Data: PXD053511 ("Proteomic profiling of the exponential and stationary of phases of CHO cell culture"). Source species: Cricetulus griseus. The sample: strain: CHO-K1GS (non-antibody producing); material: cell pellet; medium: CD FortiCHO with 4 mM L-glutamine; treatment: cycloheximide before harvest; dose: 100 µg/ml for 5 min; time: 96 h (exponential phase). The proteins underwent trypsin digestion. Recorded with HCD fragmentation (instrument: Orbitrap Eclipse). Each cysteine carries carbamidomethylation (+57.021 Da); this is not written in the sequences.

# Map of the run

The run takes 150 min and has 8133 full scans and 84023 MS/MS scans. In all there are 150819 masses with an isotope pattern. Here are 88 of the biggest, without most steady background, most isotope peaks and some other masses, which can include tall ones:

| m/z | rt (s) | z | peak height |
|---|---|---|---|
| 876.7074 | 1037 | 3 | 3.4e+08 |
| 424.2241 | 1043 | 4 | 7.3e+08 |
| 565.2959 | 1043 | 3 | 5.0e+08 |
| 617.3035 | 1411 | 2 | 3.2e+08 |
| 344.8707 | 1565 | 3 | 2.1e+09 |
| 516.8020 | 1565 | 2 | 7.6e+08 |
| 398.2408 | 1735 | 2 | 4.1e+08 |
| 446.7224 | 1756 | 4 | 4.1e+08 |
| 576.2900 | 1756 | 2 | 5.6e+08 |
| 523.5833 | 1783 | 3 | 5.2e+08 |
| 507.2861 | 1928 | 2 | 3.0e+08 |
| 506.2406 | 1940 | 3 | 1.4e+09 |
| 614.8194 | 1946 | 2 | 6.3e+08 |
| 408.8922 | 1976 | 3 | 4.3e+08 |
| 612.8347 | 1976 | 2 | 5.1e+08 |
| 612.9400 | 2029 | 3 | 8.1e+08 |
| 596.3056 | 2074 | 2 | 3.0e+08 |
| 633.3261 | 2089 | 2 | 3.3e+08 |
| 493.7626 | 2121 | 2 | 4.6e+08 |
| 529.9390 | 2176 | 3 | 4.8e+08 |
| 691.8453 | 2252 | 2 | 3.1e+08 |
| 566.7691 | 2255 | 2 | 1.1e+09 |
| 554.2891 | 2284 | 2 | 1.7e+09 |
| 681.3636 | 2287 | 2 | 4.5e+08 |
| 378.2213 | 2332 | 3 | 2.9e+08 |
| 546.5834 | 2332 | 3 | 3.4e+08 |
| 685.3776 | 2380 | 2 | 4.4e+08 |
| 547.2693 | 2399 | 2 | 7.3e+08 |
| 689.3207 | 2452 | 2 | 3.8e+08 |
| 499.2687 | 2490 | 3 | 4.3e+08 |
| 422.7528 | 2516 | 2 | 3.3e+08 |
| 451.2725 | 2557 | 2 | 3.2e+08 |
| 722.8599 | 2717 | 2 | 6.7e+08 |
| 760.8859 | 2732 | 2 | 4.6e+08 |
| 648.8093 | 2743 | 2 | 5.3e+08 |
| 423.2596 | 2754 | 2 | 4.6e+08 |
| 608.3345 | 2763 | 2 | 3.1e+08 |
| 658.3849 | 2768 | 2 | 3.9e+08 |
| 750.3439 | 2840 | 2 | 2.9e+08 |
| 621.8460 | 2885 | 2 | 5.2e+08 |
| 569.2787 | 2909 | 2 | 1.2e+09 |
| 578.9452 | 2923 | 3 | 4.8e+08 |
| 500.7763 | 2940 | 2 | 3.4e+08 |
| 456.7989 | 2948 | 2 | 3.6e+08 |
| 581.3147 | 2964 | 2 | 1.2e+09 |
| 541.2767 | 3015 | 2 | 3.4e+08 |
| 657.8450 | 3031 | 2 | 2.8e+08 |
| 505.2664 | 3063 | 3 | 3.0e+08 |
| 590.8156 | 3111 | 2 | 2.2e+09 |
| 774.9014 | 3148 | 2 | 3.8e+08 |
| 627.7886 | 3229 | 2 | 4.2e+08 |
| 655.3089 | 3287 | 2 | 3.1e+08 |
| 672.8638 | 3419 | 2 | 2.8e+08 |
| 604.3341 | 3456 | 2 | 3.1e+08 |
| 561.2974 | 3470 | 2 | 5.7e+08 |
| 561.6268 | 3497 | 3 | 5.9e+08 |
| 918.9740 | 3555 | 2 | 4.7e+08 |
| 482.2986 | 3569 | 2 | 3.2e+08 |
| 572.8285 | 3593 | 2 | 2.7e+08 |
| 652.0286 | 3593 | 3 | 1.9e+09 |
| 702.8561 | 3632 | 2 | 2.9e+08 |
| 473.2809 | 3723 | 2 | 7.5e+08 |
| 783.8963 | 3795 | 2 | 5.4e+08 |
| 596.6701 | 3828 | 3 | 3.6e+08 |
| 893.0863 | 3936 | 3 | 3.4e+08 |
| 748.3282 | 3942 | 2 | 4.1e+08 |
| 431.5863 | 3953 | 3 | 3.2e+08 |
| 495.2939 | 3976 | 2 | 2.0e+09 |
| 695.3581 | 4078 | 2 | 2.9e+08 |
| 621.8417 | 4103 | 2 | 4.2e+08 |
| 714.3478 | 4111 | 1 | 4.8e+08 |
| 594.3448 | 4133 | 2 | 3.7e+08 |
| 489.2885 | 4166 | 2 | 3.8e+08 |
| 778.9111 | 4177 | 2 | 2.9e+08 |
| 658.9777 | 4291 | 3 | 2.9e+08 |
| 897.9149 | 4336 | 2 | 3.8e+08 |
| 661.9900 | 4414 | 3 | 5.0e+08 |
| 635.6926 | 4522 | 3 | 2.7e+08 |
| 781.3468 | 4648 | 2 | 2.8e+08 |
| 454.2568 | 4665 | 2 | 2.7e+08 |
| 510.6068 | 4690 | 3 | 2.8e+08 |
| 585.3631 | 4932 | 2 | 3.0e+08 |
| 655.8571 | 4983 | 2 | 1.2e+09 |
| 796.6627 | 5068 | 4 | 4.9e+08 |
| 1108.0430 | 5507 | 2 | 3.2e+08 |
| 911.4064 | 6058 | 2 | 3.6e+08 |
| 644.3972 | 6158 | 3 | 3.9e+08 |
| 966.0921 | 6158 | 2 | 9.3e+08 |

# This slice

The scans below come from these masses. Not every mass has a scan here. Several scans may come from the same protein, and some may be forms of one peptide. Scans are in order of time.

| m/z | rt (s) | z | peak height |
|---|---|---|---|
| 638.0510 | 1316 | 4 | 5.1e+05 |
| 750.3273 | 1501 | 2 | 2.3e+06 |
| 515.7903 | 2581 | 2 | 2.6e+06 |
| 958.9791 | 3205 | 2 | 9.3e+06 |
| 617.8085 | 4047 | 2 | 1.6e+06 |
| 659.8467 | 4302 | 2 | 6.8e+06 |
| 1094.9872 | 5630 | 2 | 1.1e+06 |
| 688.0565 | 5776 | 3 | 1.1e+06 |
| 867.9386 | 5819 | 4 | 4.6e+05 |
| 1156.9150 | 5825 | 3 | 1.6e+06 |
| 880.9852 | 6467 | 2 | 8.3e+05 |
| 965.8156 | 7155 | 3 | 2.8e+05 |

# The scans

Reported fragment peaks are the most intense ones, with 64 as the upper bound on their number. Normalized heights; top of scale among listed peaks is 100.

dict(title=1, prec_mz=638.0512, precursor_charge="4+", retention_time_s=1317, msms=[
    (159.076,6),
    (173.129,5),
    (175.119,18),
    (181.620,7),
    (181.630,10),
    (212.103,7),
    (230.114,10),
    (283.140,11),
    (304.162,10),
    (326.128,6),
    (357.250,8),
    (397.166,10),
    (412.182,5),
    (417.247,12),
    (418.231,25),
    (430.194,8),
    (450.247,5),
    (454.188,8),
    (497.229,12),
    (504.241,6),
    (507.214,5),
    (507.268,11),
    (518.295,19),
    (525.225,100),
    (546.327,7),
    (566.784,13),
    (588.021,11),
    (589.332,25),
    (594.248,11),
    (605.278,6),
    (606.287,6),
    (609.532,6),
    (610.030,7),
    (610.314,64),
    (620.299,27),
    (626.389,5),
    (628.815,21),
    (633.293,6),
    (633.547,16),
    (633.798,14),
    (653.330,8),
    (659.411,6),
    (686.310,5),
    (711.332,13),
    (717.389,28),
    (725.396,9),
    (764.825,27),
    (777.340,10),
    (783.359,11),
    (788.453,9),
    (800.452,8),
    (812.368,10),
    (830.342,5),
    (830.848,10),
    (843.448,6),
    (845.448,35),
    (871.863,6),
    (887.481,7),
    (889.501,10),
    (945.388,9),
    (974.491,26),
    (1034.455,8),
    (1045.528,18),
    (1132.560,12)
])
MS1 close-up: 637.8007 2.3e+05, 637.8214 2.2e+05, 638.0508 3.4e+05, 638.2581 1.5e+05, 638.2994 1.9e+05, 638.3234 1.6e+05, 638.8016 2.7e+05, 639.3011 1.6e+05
Hits: {"LSSEHYSSQSHGNNMTELKPSSK selected as M+1": "90%"}
Protein: AF4/FMR2 family member 4 isoform X3 (Aff4, A0A8C2MF65)
Peak annotations:
- y4, 418.231
- y5, 546.327
- y6, 659.411
- y7, 788.453
- y8, 889.501
- y12^2+, 653.330
- y19^3+, 711.332
- y21^3+, 783.359
- y22^3+, 812.368
- y22^4+, 609.532
- b14^2+, 764.825
- b15^2+, 830.342
- b17^2+, 945.388
- b16-H2O^2+, 871.863
- a2, 173.129
- p-H2O^4+, 633.293
- p-NH3^4+, 633.547
- p-NH3^4+ 13C, 633.798
- b15^2+ 13C, 830.848

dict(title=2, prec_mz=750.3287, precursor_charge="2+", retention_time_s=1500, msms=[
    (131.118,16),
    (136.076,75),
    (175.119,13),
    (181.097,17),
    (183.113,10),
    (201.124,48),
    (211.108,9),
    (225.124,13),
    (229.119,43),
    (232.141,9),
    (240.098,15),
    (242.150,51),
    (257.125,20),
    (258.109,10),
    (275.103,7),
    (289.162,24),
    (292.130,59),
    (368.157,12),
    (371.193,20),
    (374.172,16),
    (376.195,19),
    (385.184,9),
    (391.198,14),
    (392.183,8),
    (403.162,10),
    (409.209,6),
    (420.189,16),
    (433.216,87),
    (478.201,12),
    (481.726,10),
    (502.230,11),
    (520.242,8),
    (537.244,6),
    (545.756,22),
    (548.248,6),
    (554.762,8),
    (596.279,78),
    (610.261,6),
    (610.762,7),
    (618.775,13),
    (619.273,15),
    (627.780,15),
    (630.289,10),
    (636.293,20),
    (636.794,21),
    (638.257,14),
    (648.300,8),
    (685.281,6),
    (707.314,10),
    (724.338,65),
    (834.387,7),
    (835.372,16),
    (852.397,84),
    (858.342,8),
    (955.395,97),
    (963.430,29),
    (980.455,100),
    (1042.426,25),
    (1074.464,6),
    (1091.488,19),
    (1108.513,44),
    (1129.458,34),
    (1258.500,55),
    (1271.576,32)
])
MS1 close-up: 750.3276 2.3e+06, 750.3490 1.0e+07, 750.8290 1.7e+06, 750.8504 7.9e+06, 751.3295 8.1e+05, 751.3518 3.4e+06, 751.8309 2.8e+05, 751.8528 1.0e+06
Hits: {"LQESSPGYSCSER": "99%"}
Protein: Integral membrane protein GPR180 isoform X2 (Gpr180, A0A9J7F3V3)
Peak annotations:
- y1, 175.119
- y3, 391.198
- y5, 638.257
- y7, 858.342
- y8, 955.395
- y8^2+, 478.201
- y9, 1042.426
- y10, 1129.458
- y11, 1258.500
- b2, 242.150
- b3, 371.193
- y3-NH3, 374.172
- b2-NH3, 225.124
- immonium Y, 136.076

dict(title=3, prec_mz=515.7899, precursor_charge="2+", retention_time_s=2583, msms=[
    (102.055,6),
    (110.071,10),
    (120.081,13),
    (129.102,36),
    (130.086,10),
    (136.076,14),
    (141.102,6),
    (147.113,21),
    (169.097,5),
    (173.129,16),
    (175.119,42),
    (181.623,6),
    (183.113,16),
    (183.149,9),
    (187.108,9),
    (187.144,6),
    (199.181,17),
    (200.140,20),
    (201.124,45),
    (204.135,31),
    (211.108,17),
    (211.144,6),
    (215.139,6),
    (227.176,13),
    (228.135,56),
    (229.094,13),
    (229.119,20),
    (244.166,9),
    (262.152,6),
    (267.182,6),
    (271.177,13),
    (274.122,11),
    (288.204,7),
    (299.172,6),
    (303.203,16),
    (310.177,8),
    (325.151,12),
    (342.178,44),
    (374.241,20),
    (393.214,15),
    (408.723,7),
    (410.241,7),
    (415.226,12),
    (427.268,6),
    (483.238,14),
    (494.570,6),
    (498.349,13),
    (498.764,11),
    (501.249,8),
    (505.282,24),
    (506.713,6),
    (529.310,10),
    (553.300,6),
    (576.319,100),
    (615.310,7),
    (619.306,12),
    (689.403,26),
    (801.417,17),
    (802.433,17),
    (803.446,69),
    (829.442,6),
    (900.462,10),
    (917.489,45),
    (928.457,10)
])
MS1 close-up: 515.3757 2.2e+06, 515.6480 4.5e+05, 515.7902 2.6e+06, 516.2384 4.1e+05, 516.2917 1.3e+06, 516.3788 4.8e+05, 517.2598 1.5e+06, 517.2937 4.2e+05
Hits: {"INNIAMAVGK": "99%"}
Protein: Integral membrane protein GPR180 isoform X2 (Gpr180, A0A9J7F3V3)
Peak annotations:
- y1, 147.113
- y2, 204.135
- y3, 303.203
- y4, 374.241
- y5, 505.282
- y6, 576.319
- y7, 689.403
- y8, 803.446
- y9, 917.489
- b2, 228.135
- b3, 342.178
- y1-H2O, 129.102
- y1-NH3, 130.086
- y2-NH3, 187.108
- y9-NH3, 900.462
- b2-NH3, 211.108
- b3-NH3, 325.151
- a2, 200.140
- int(NN), 229.094
- int(AMA), 274.122
- int(NIA), 299.172

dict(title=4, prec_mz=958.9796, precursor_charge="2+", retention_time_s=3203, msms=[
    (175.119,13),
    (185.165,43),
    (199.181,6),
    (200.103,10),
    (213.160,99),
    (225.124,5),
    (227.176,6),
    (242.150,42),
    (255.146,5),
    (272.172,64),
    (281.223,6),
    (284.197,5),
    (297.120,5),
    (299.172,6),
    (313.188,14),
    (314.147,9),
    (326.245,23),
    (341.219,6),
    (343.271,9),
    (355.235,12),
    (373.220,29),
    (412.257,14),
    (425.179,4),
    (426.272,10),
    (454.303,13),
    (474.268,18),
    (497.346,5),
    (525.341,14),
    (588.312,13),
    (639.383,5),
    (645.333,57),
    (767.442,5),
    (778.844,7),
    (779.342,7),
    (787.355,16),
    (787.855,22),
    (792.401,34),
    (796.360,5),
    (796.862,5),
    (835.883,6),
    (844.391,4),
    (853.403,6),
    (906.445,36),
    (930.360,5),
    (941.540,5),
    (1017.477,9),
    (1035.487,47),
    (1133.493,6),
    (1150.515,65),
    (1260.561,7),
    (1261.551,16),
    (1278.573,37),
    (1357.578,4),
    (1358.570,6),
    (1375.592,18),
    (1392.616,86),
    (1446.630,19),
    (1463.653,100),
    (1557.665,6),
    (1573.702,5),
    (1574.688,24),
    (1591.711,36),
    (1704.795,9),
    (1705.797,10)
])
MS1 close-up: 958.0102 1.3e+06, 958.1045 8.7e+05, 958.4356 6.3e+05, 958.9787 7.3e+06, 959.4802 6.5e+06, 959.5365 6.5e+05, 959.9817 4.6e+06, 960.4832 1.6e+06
Hits: {"VLIQANQDENFGNTTPR": "99%"}
Protein: Nuclear pore complex protein (Nup107, G3GY25)
Peak annotations:
- y1, 175.119
- y2, 272.172
- y3, 373.220
- y4, 474.268
- y5, 588.312
- y6, 645.333
- y7, 792.401
- y8, 906.445
- y9, 1035.487
- y10, 1150.515
- y11, 1278.573
- y12, 1392.616
- y13, 1463.653
- y14, 1591.711
- y14^2+, 796.360
- y15, 1704.795
- b2, 213.160
- b3, 326.245
- b4, 454.303
- b5, 525.341
- b6, 639.383
- b7, 767.442
- y2-NH3, 255.146
- y9-H2O, 1017.477
- y10-NH3, 1133.493
- y11-H2O, 1260.561
- y11-NH3, 1261.551
- y12-NH3, 1375.592
- y13-NH3, 1446.630
- y14-H2O, 1573.702
- y14-NH3, 1574.688
- y14-H2O^2+, 787.355
- y15-NH3^2+, 844.391
- a2, 185.165
- a5, 497.346
- int(LI-CO), 199.181
- int(QA), 200.103
- int(LI), 227.176
- int(IQ), 242.150
- int(IQA), 313.188
- int(QAN), 314.147
- int(LIQ), 355.235
- int(LIQA), 426.272
- y14-H2O^2+ 13C, 787.855
- y14^2+ 13C, 796.862
- y15 13C, 1705.797

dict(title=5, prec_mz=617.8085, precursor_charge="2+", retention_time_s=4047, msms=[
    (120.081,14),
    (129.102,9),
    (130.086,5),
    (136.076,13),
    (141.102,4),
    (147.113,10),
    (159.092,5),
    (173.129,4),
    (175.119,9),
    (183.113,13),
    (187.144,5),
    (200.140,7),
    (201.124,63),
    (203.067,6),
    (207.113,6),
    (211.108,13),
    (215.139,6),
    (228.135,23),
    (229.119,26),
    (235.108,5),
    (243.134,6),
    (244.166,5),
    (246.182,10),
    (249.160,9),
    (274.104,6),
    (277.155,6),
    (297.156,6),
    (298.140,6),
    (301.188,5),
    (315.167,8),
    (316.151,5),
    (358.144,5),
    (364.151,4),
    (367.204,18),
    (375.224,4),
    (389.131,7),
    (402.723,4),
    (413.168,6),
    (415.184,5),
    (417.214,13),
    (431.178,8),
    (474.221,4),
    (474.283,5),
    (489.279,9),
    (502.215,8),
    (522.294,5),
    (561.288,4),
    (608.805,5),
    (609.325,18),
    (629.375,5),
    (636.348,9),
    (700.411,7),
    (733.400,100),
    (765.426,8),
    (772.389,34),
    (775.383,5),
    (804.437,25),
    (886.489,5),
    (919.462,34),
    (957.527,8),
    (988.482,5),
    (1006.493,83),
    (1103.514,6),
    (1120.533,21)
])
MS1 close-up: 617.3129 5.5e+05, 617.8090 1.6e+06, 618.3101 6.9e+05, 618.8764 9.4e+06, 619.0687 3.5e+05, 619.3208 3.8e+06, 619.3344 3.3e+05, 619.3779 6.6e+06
Hits: {"DLSDAPFGSGIR": "99%"}
Protein: Phosphatidylinositol-glycan biosynthesis class X protein (Pigx, A0A9J7GXL5)
Peak annotations:
- y1, 175.119
- y5, 489.279
- y6, 636.348
- y7, 733.400
- y7^2+, 367.204
- y8, 804.437
- y8^2+, 402.723
- y9, 919.462
- y10, 1006.493
- b2, 229.119
- b3, 316.151
- b4, 431.178
- b5, 502.215
- y10-H2O, 988.482
- b2-H2O, 211.108
- b3-H2O, 298.140
- b4-H2O, 413.168
- a2, 201.124
- a5, 474.221
- p-H2O^2+, 608.805
- int(SD), 203.067
- int(SDA), 274.104
- int(GSGI), 315.167
- immonium F, 120.081

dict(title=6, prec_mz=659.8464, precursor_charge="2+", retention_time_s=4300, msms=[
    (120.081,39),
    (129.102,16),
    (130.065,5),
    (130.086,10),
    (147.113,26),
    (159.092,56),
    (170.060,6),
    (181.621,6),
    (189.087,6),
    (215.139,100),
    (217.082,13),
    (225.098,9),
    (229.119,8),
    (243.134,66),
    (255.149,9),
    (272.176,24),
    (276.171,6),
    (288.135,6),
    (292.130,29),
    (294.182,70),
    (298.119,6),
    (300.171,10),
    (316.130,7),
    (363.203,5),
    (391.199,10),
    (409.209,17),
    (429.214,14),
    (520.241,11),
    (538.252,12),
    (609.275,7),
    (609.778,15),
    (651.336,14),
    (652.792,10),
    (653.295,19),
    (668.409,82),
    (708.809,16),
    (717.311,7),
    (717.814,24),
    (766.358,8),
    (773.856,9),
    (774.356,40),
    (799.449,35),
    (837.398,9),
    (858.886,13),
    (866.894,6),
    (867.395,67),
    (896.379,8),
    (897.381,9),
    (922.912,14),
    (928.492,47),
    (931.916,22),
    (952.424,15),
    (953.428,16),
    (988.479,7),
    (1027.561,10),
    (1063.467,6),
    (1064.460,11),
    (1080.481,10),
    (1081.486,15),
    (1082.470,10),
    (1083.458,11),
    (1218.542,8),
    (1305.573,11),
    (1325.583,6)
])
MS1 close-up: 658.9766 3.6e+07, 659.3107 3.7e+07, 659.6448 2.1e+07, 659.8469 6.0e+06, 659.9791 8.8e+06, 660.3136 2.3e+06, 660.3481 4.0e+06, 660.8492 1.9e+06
Hits: {"SGFVEMPSPVIR": "90%"}
Protein: Nuclear pore complex protein (Nup107, G3GY25)
Peak annotations:
- y6, 668.409
- y7, 799.449
- y8, 928.492
- y9, 1027.561
- b3, 292.130
- b4, 391.199
- b5, 520.241
- a4, 363.203
- p-NH3^2+, 651.336
- int(MPS), 316.130
- immonium F, 120.081
Probable second peptide in the scan: IEWLESHQDADIEDFK [z=3] - y1 147.113, b2 243.134, y2 294.182, y3 409.209, b3 429.214, y4 538.252, y6 766.358, y7 837.398, y8 952.424, y9 1080.481

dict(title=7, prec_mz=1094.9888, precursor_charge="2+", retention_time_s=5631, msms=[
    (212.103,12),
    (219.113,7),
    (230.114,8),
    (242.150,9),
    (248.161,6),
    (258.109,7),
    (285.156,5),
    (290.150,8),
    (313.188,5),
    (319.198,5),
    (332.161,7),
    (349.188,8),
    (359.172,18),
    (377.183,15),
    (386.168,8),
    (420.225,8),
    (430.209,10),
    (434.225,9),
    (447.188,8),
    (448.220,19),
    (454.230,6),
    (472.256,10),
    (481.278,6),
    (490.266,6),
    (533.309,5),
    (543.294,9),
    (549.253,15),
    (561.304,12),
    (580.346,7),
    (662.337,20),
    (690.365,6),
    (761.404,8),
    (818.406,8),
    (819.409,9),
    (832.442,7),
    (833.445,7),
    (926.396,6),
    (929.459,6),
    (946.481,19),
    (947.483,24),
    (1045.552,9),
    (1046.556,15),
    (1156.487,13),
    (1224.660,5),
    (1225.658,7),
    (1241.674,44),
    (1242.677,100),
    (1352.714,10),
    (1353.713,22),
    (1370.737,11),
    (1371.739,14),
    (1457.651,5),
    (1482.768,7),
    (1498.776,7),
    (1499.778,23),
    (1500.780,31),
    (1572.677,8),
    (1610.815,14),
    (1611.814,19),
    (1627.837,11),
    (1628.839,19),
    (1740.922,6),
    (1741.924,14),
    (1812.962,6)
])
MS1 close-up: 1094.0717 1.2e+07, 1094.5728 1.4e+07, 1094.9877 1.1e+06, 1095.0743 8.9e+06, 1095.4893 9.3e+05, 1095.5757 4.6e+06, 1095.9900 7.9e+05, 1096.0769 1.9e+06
Hits: {"LGDPAYDSTITESMDDMLSK": "90%"}
Protein: Glutathione hydrolase (Ggt7, A0A8C2M7G6)
Peak annotations:
- y8, 926.396
- y10, 1156.487
- y13, 1457.651
- y14, 1572.677
- b5, 454.230
Probable second peptide in the scan: ASAFALQEQPVVNAVIDDATK [z=2] - b3 230.114, y2 248.161, y3 319.198, b4 377.183, y4 434.225, b5 448.220, y5 549.253, b6 561.304, y6 662.337, y7 761.404, b8 818.406, y8 832.442, y9 946.481, y10 1045.552, y12 1241.674, y14 1498.776

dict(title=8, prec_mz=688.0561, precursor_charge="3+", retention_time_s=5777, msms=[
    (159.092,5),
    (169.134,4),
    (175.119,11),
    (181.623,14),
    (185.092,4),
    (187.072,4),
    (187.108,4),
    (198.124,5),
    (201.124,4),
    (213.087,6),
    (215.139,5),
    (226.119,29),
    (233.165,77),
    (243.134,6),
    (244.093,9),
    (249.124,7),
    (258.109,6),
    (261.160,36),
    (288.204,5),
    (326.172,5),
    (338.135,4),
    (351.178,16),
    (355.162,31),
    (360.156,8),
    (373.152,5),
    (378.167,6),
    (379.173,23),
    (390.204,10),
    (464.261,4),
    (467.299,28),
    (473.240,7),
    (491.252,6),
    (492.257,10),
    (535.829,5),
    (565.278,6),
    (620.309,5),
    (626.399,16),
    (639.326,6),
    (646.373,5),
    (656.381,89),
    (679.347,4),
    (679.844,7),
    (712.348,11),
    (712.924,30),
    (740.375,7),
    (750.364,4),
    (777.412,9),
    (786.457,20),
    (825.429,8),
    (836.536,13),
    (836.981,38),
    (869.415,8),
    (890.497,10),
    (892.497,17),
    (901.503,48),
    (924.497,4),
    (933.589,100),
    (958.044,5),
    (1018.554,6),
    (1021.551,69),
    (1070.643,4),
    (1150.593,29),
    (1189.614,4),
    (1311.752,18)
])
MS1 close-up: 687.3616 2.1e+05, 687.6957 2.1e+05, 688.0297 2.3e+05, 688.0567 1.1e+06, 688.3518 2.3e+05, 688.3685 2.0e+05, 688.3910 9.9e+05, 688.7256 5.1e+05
Hits: {"FLETFLPSGHPPLPGALLR": "99%"}
Protein: Glutathione hydrolase (Ggt7, A0A8C2M7G6)
Peak annotations:
- y1, 175.119
- y2, 288.204
- y6, 626.399
- y8, 836.536
- y9, 933.589
- y9^2+, 467.299
- y10, 1070.643
- y10^2+, 535.829
- y13, 1311.752
- y13^2+, 656.381
- y14^2+, 712.924
- y15^2+, 786.457
- y16^2+, 836.981
- y17^2+, 901.503
- y18^2+, 958.044
- b2, 261.160
- b3, 390.204
- b4, 491.252
- y17-H2O^2+, 892.497
- b4-H2O, 473.240
- b5-H2O, 620.309
- a2, 233.165
- int(PS), 185.092
- int(LE-CO), 215.139
- int(PGA), 226.119
- int(LE), 243.134
- int(TF), 249.124
- int(ETF-H2O), 360.156
- int(ETF), 378.167
- int(PSGH), 379.173
Probable second peptide in the scan: GEGLQLMNLMLR [z=2] - b2 187.072, b3 244.093, y5 646.373, y6 777.412, y7 890.497, y8 1018.554

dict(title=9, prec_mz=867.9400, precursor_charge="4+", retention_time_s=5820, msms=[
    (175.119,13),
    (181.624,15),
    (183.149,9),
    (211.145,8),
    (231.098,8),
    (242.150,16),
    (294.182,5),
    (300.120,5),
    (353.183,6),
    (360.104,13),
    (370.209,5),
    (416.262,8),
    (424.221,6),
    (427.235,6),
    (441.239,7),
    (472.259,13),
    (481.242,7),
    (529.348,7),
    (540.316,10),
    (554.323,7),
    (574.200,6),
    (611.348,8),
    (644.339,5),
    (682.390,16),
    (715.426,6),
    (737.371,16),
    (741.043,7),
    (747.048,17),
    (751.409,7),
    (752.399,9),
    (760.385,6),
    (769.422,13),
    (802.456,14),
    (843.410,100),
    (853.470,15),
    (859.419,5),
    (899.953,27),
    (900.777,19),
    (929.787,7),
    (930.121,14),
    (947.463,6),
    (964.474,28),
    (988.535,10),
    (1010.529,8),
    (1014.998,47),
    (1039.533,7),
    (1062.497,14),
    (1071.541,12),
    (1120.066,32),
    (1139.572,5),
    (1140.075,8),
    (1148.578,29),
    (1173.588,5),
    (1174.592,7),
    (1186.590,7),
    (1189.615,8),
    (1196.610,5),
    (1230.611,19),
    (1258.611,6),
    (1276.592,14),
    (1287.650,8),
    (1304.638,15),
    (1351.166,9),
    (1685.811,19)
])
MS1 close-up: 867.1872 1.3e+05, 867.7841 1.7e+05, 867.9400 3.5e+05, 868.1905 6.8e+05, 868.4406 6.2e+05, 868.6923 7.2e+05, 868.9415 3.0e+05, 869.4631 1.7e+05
Hits: {"LQQGLAASPSGYGPLTELPDWTFADGRPAPPMK": "99%"}
Protein: Large ribosomal subunit protein mL52 (Mrpl52, A0A9J7EYE8)
Peak annotations:
- y4, 472.259
- y8, 853.470
- y10, 1039.533
- y12, 1287.650
- y13^2+, 737.371
- y15, 1685.811
- y15^2+, 843.410
- y16^2+, 899.953
- y17^2+, 964.474
- y18^2+, 1014.998
- y19^2+, 1071.541
- y20^2+, 1120.066
- y20^3+, 747.048
- y21^2+, 1148.578
- y23^2+, 1258.611
- y25^3+, 900.777
- y26^3+, 929.787
- b2, 242.150
- b3, 370.209
- b4, 427.235
- b5, 540.316
- b6, 611.348
- b7, 682.390
- b8, 769.422
- b11, 1010.529
- b12, 1173.588
- b13, 1230.611
- y21-H2O^2+, 1139.572
- b3-NH3, 353.183
- b8-H2O, 751.409
- b8-NH3, 752.399
- int(PL-CO), 183.149
- int(PL), 211.145
- int(TE), 231.098
- int(PLTE), 441.239
- int(PLTEL), 554.323
- y26^3+ 13C, 930.121
- y21-H2O^2+ 13C, 1140.075
- b12 13C, 1174.592

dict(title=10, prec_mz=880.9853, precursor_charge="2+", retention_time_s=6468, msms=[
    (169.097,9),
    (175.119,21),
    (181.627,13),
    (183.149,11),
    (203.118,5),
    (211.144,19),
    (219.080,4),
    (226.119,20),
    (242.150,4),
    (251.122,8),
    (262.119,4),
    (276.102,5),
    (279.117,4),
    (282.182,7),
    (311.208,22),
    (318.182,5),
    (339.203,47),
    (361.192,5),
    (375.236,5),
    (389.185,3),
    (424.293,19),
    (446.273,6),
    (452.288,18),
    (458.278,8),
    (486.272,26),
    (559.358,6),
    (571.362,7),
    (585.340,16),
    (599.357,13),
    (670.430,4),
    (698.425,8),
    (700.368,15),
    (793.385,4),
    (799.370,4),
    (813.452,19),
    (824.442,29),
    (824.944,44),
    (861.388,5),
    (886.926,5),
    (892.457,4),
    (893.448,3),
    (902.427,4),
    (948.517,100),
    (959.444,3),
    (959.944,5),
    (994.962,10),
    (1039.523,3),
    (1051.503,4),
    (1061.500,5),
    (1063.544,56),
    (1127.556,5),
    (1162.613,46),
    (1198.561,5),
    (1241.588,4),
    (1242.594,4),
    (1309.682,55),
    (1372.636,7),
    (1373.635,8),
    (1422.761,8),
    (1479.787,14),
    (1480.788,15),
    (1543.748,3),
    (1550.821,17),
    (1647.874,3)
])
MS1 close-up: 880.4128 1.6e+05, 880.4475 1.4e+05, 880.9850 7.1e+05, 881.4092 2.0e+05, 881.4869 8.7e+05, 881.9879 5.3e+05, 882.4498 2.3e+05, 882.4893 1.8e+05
Hits: {"IPAGLFVDPYELASLR": "99%"}
Protein: Phosphatidylinositol-glycan biosynthesis class X protein (Pigx, A0A9J7GXL5)
Peak annotations:
- y1, 175.119
- y3, 375.236
- y4, 446.273
- y5, 559.358
- y8, 948.517
- y9, 1063.544
- y10, 1162.613
- y11, 1309.682
- y12, 1422.761
- y13, 1479.787
- y14, 1550.821
- y15, 1647.874
- y15^2+, 824.442
- b2, 211.144
- b3, 282.182
- b4, 339.203
- b5, 452.288
- b6, 599.357
- b7, 698.425
- b8, 813.452
- a2, 183.149
- a4, 311.208
- a5, 424.293
- a6, 571.362
- a7, 670.430
- int(PA), 169.097
- int(PAG), 226.119
- int(AGL), 242.150
- int(GLF), 318.182
- int(PAGLF), 486.272
- int(PAGLFV), 585.340
- y15^2+ 13C, 824.944
- y13 13C, 1480.788

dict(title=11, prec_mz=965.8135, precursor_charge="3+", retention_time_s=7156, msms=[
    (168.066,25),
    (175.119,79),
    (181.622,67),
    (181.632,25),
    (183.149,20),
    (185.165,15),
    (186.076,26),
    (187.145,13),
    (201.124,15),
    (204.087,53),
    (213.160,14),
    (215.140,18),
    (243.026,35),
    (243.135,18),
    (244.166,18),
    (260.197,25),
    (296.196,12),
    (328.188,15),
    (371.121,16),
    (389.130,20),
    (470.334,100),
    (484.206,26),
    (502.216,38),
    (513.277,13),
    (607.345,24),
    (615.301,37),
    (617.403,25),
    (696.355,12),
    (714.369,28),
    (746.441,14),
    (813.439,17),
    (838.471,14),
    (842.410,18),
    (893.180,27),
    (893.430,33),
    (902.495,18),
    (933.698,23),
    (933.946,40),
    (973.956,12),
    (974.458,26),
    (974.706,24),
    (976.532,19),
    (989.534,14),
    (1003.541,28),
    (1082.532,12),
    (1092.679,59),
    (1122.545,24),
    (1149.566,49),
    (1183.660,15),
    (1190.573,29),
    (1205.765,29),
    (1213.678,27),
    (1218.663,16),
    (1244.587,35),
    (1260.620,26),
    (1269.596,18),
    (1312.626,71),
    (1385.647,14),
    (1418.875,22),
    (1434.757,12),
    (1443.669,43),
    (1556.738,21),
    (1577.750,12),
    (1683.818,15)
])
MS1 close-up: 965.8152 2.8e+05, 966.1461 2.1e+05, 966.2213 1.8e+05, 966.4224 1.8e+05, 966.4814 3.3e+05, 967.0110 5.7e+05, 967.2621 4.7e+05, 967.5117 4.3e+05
Hits: {"DGDTLIVVSNPDLLMYCDQEFPILK": "99%"}
Protein: Phosphatidylinositol-glycan biosynthesis class X protein (Pigx, A0A9J7GXL5)
Peak annotations:
- y2, 260.197
- y3^2+, 187.145
- y4, 470.334
- y5, 617.403
- y6, 746.441
- y8, 989.534
- y9, 1149.566
- y10, 1312.626
- y11, 1443.669
- b4, 389.130
- b5, 502.216
- b6, 615.301
- b7, 714.369
- b8, 813.439
- y18-H2O^2+, 1082.532
- b4-H2O, 371.121
- b5-H2O, 484.206
- b7-H2O, 696.355
- b14-H2O, 1434.757
Probable second peptide in the scan: GLQGVGPGCTDETLLSAIASALHTSTLPITGQLSAAVEK [z=4] - y9 902.495, y10 1003.541, y12 1213.678, b14 1385.647

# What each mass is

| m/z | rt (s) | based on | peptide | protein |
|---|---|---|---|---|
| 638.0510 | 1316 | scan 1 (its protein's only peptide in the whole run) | LSSEHYSSQSHGNNMTELKPSSK selected as M+1 | Aff4 (rests on one peptide) |
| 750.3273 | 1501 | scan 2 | LQESSPGYSCSER | Gpr180 |
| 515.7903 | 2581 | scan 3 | INNIAMAVGK | Gpr180 |
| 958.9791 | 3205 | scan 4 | VLIQANQDENFGNTTPR | Nup107 |
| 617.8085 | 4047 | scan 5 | DLSDAPFGSGIR | Pigx |
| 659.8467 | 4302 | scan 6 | SGFVEMPSPVIR | Nup107 |
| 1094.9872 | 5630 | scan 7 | LGDPAYDSTITESMDDMLSK | Ggt7 |
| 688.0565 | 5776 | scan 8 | FLETFLPSGHPPLPGALLR | Ggt7 |
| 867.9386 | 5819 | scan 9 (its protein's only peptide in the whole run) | LQQGLAASPSGYGPLTELPDWTFADGRPAPPMK | Mrpl52 (rests on one peptide) |
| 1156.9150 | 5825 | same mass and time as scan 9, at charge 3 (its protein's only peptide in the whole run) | LQQGLAASPSGYGPLTELPDWTFADGRPAPPMK | Mrpl52 (rests on one peptide) |
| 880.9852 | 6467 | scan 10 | IPAGLFVDPYELASLR | Pigx |
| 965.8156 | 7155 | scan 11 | DGDTLIVVSNPDLLMYCDQEFPILK | Pigx |

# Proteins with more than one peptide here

- Scans 2 and 3: 2 peptides of Integral membrane protein GPR180 isoform X2 (Gpr180, A0A9J7F3V3). These scans cover residues 59-68 and 83-95 of its 441 residues.
- Scans 4 and 6: 2 peptides of Nuclear pore complex protein (Nup107, G3GY25). These scans cover residues 4-15 and 32-48 of its 931 residues.
- Scans 5, 10 and 11: 3 peptides of Phosphatidylinositol-glycan biosynthesis class X protein (Pigx, A0A9J7GXL5). These scans cover residues 77-88, 133-148 and 207-231 of its 306 residues.
- Scans 7 and 8: 2 peptides of Glutathione hydrolase (Ggt7, A0A8C2M7G6). These scans cover residues 288-306 and 422-441 of its 662 residues.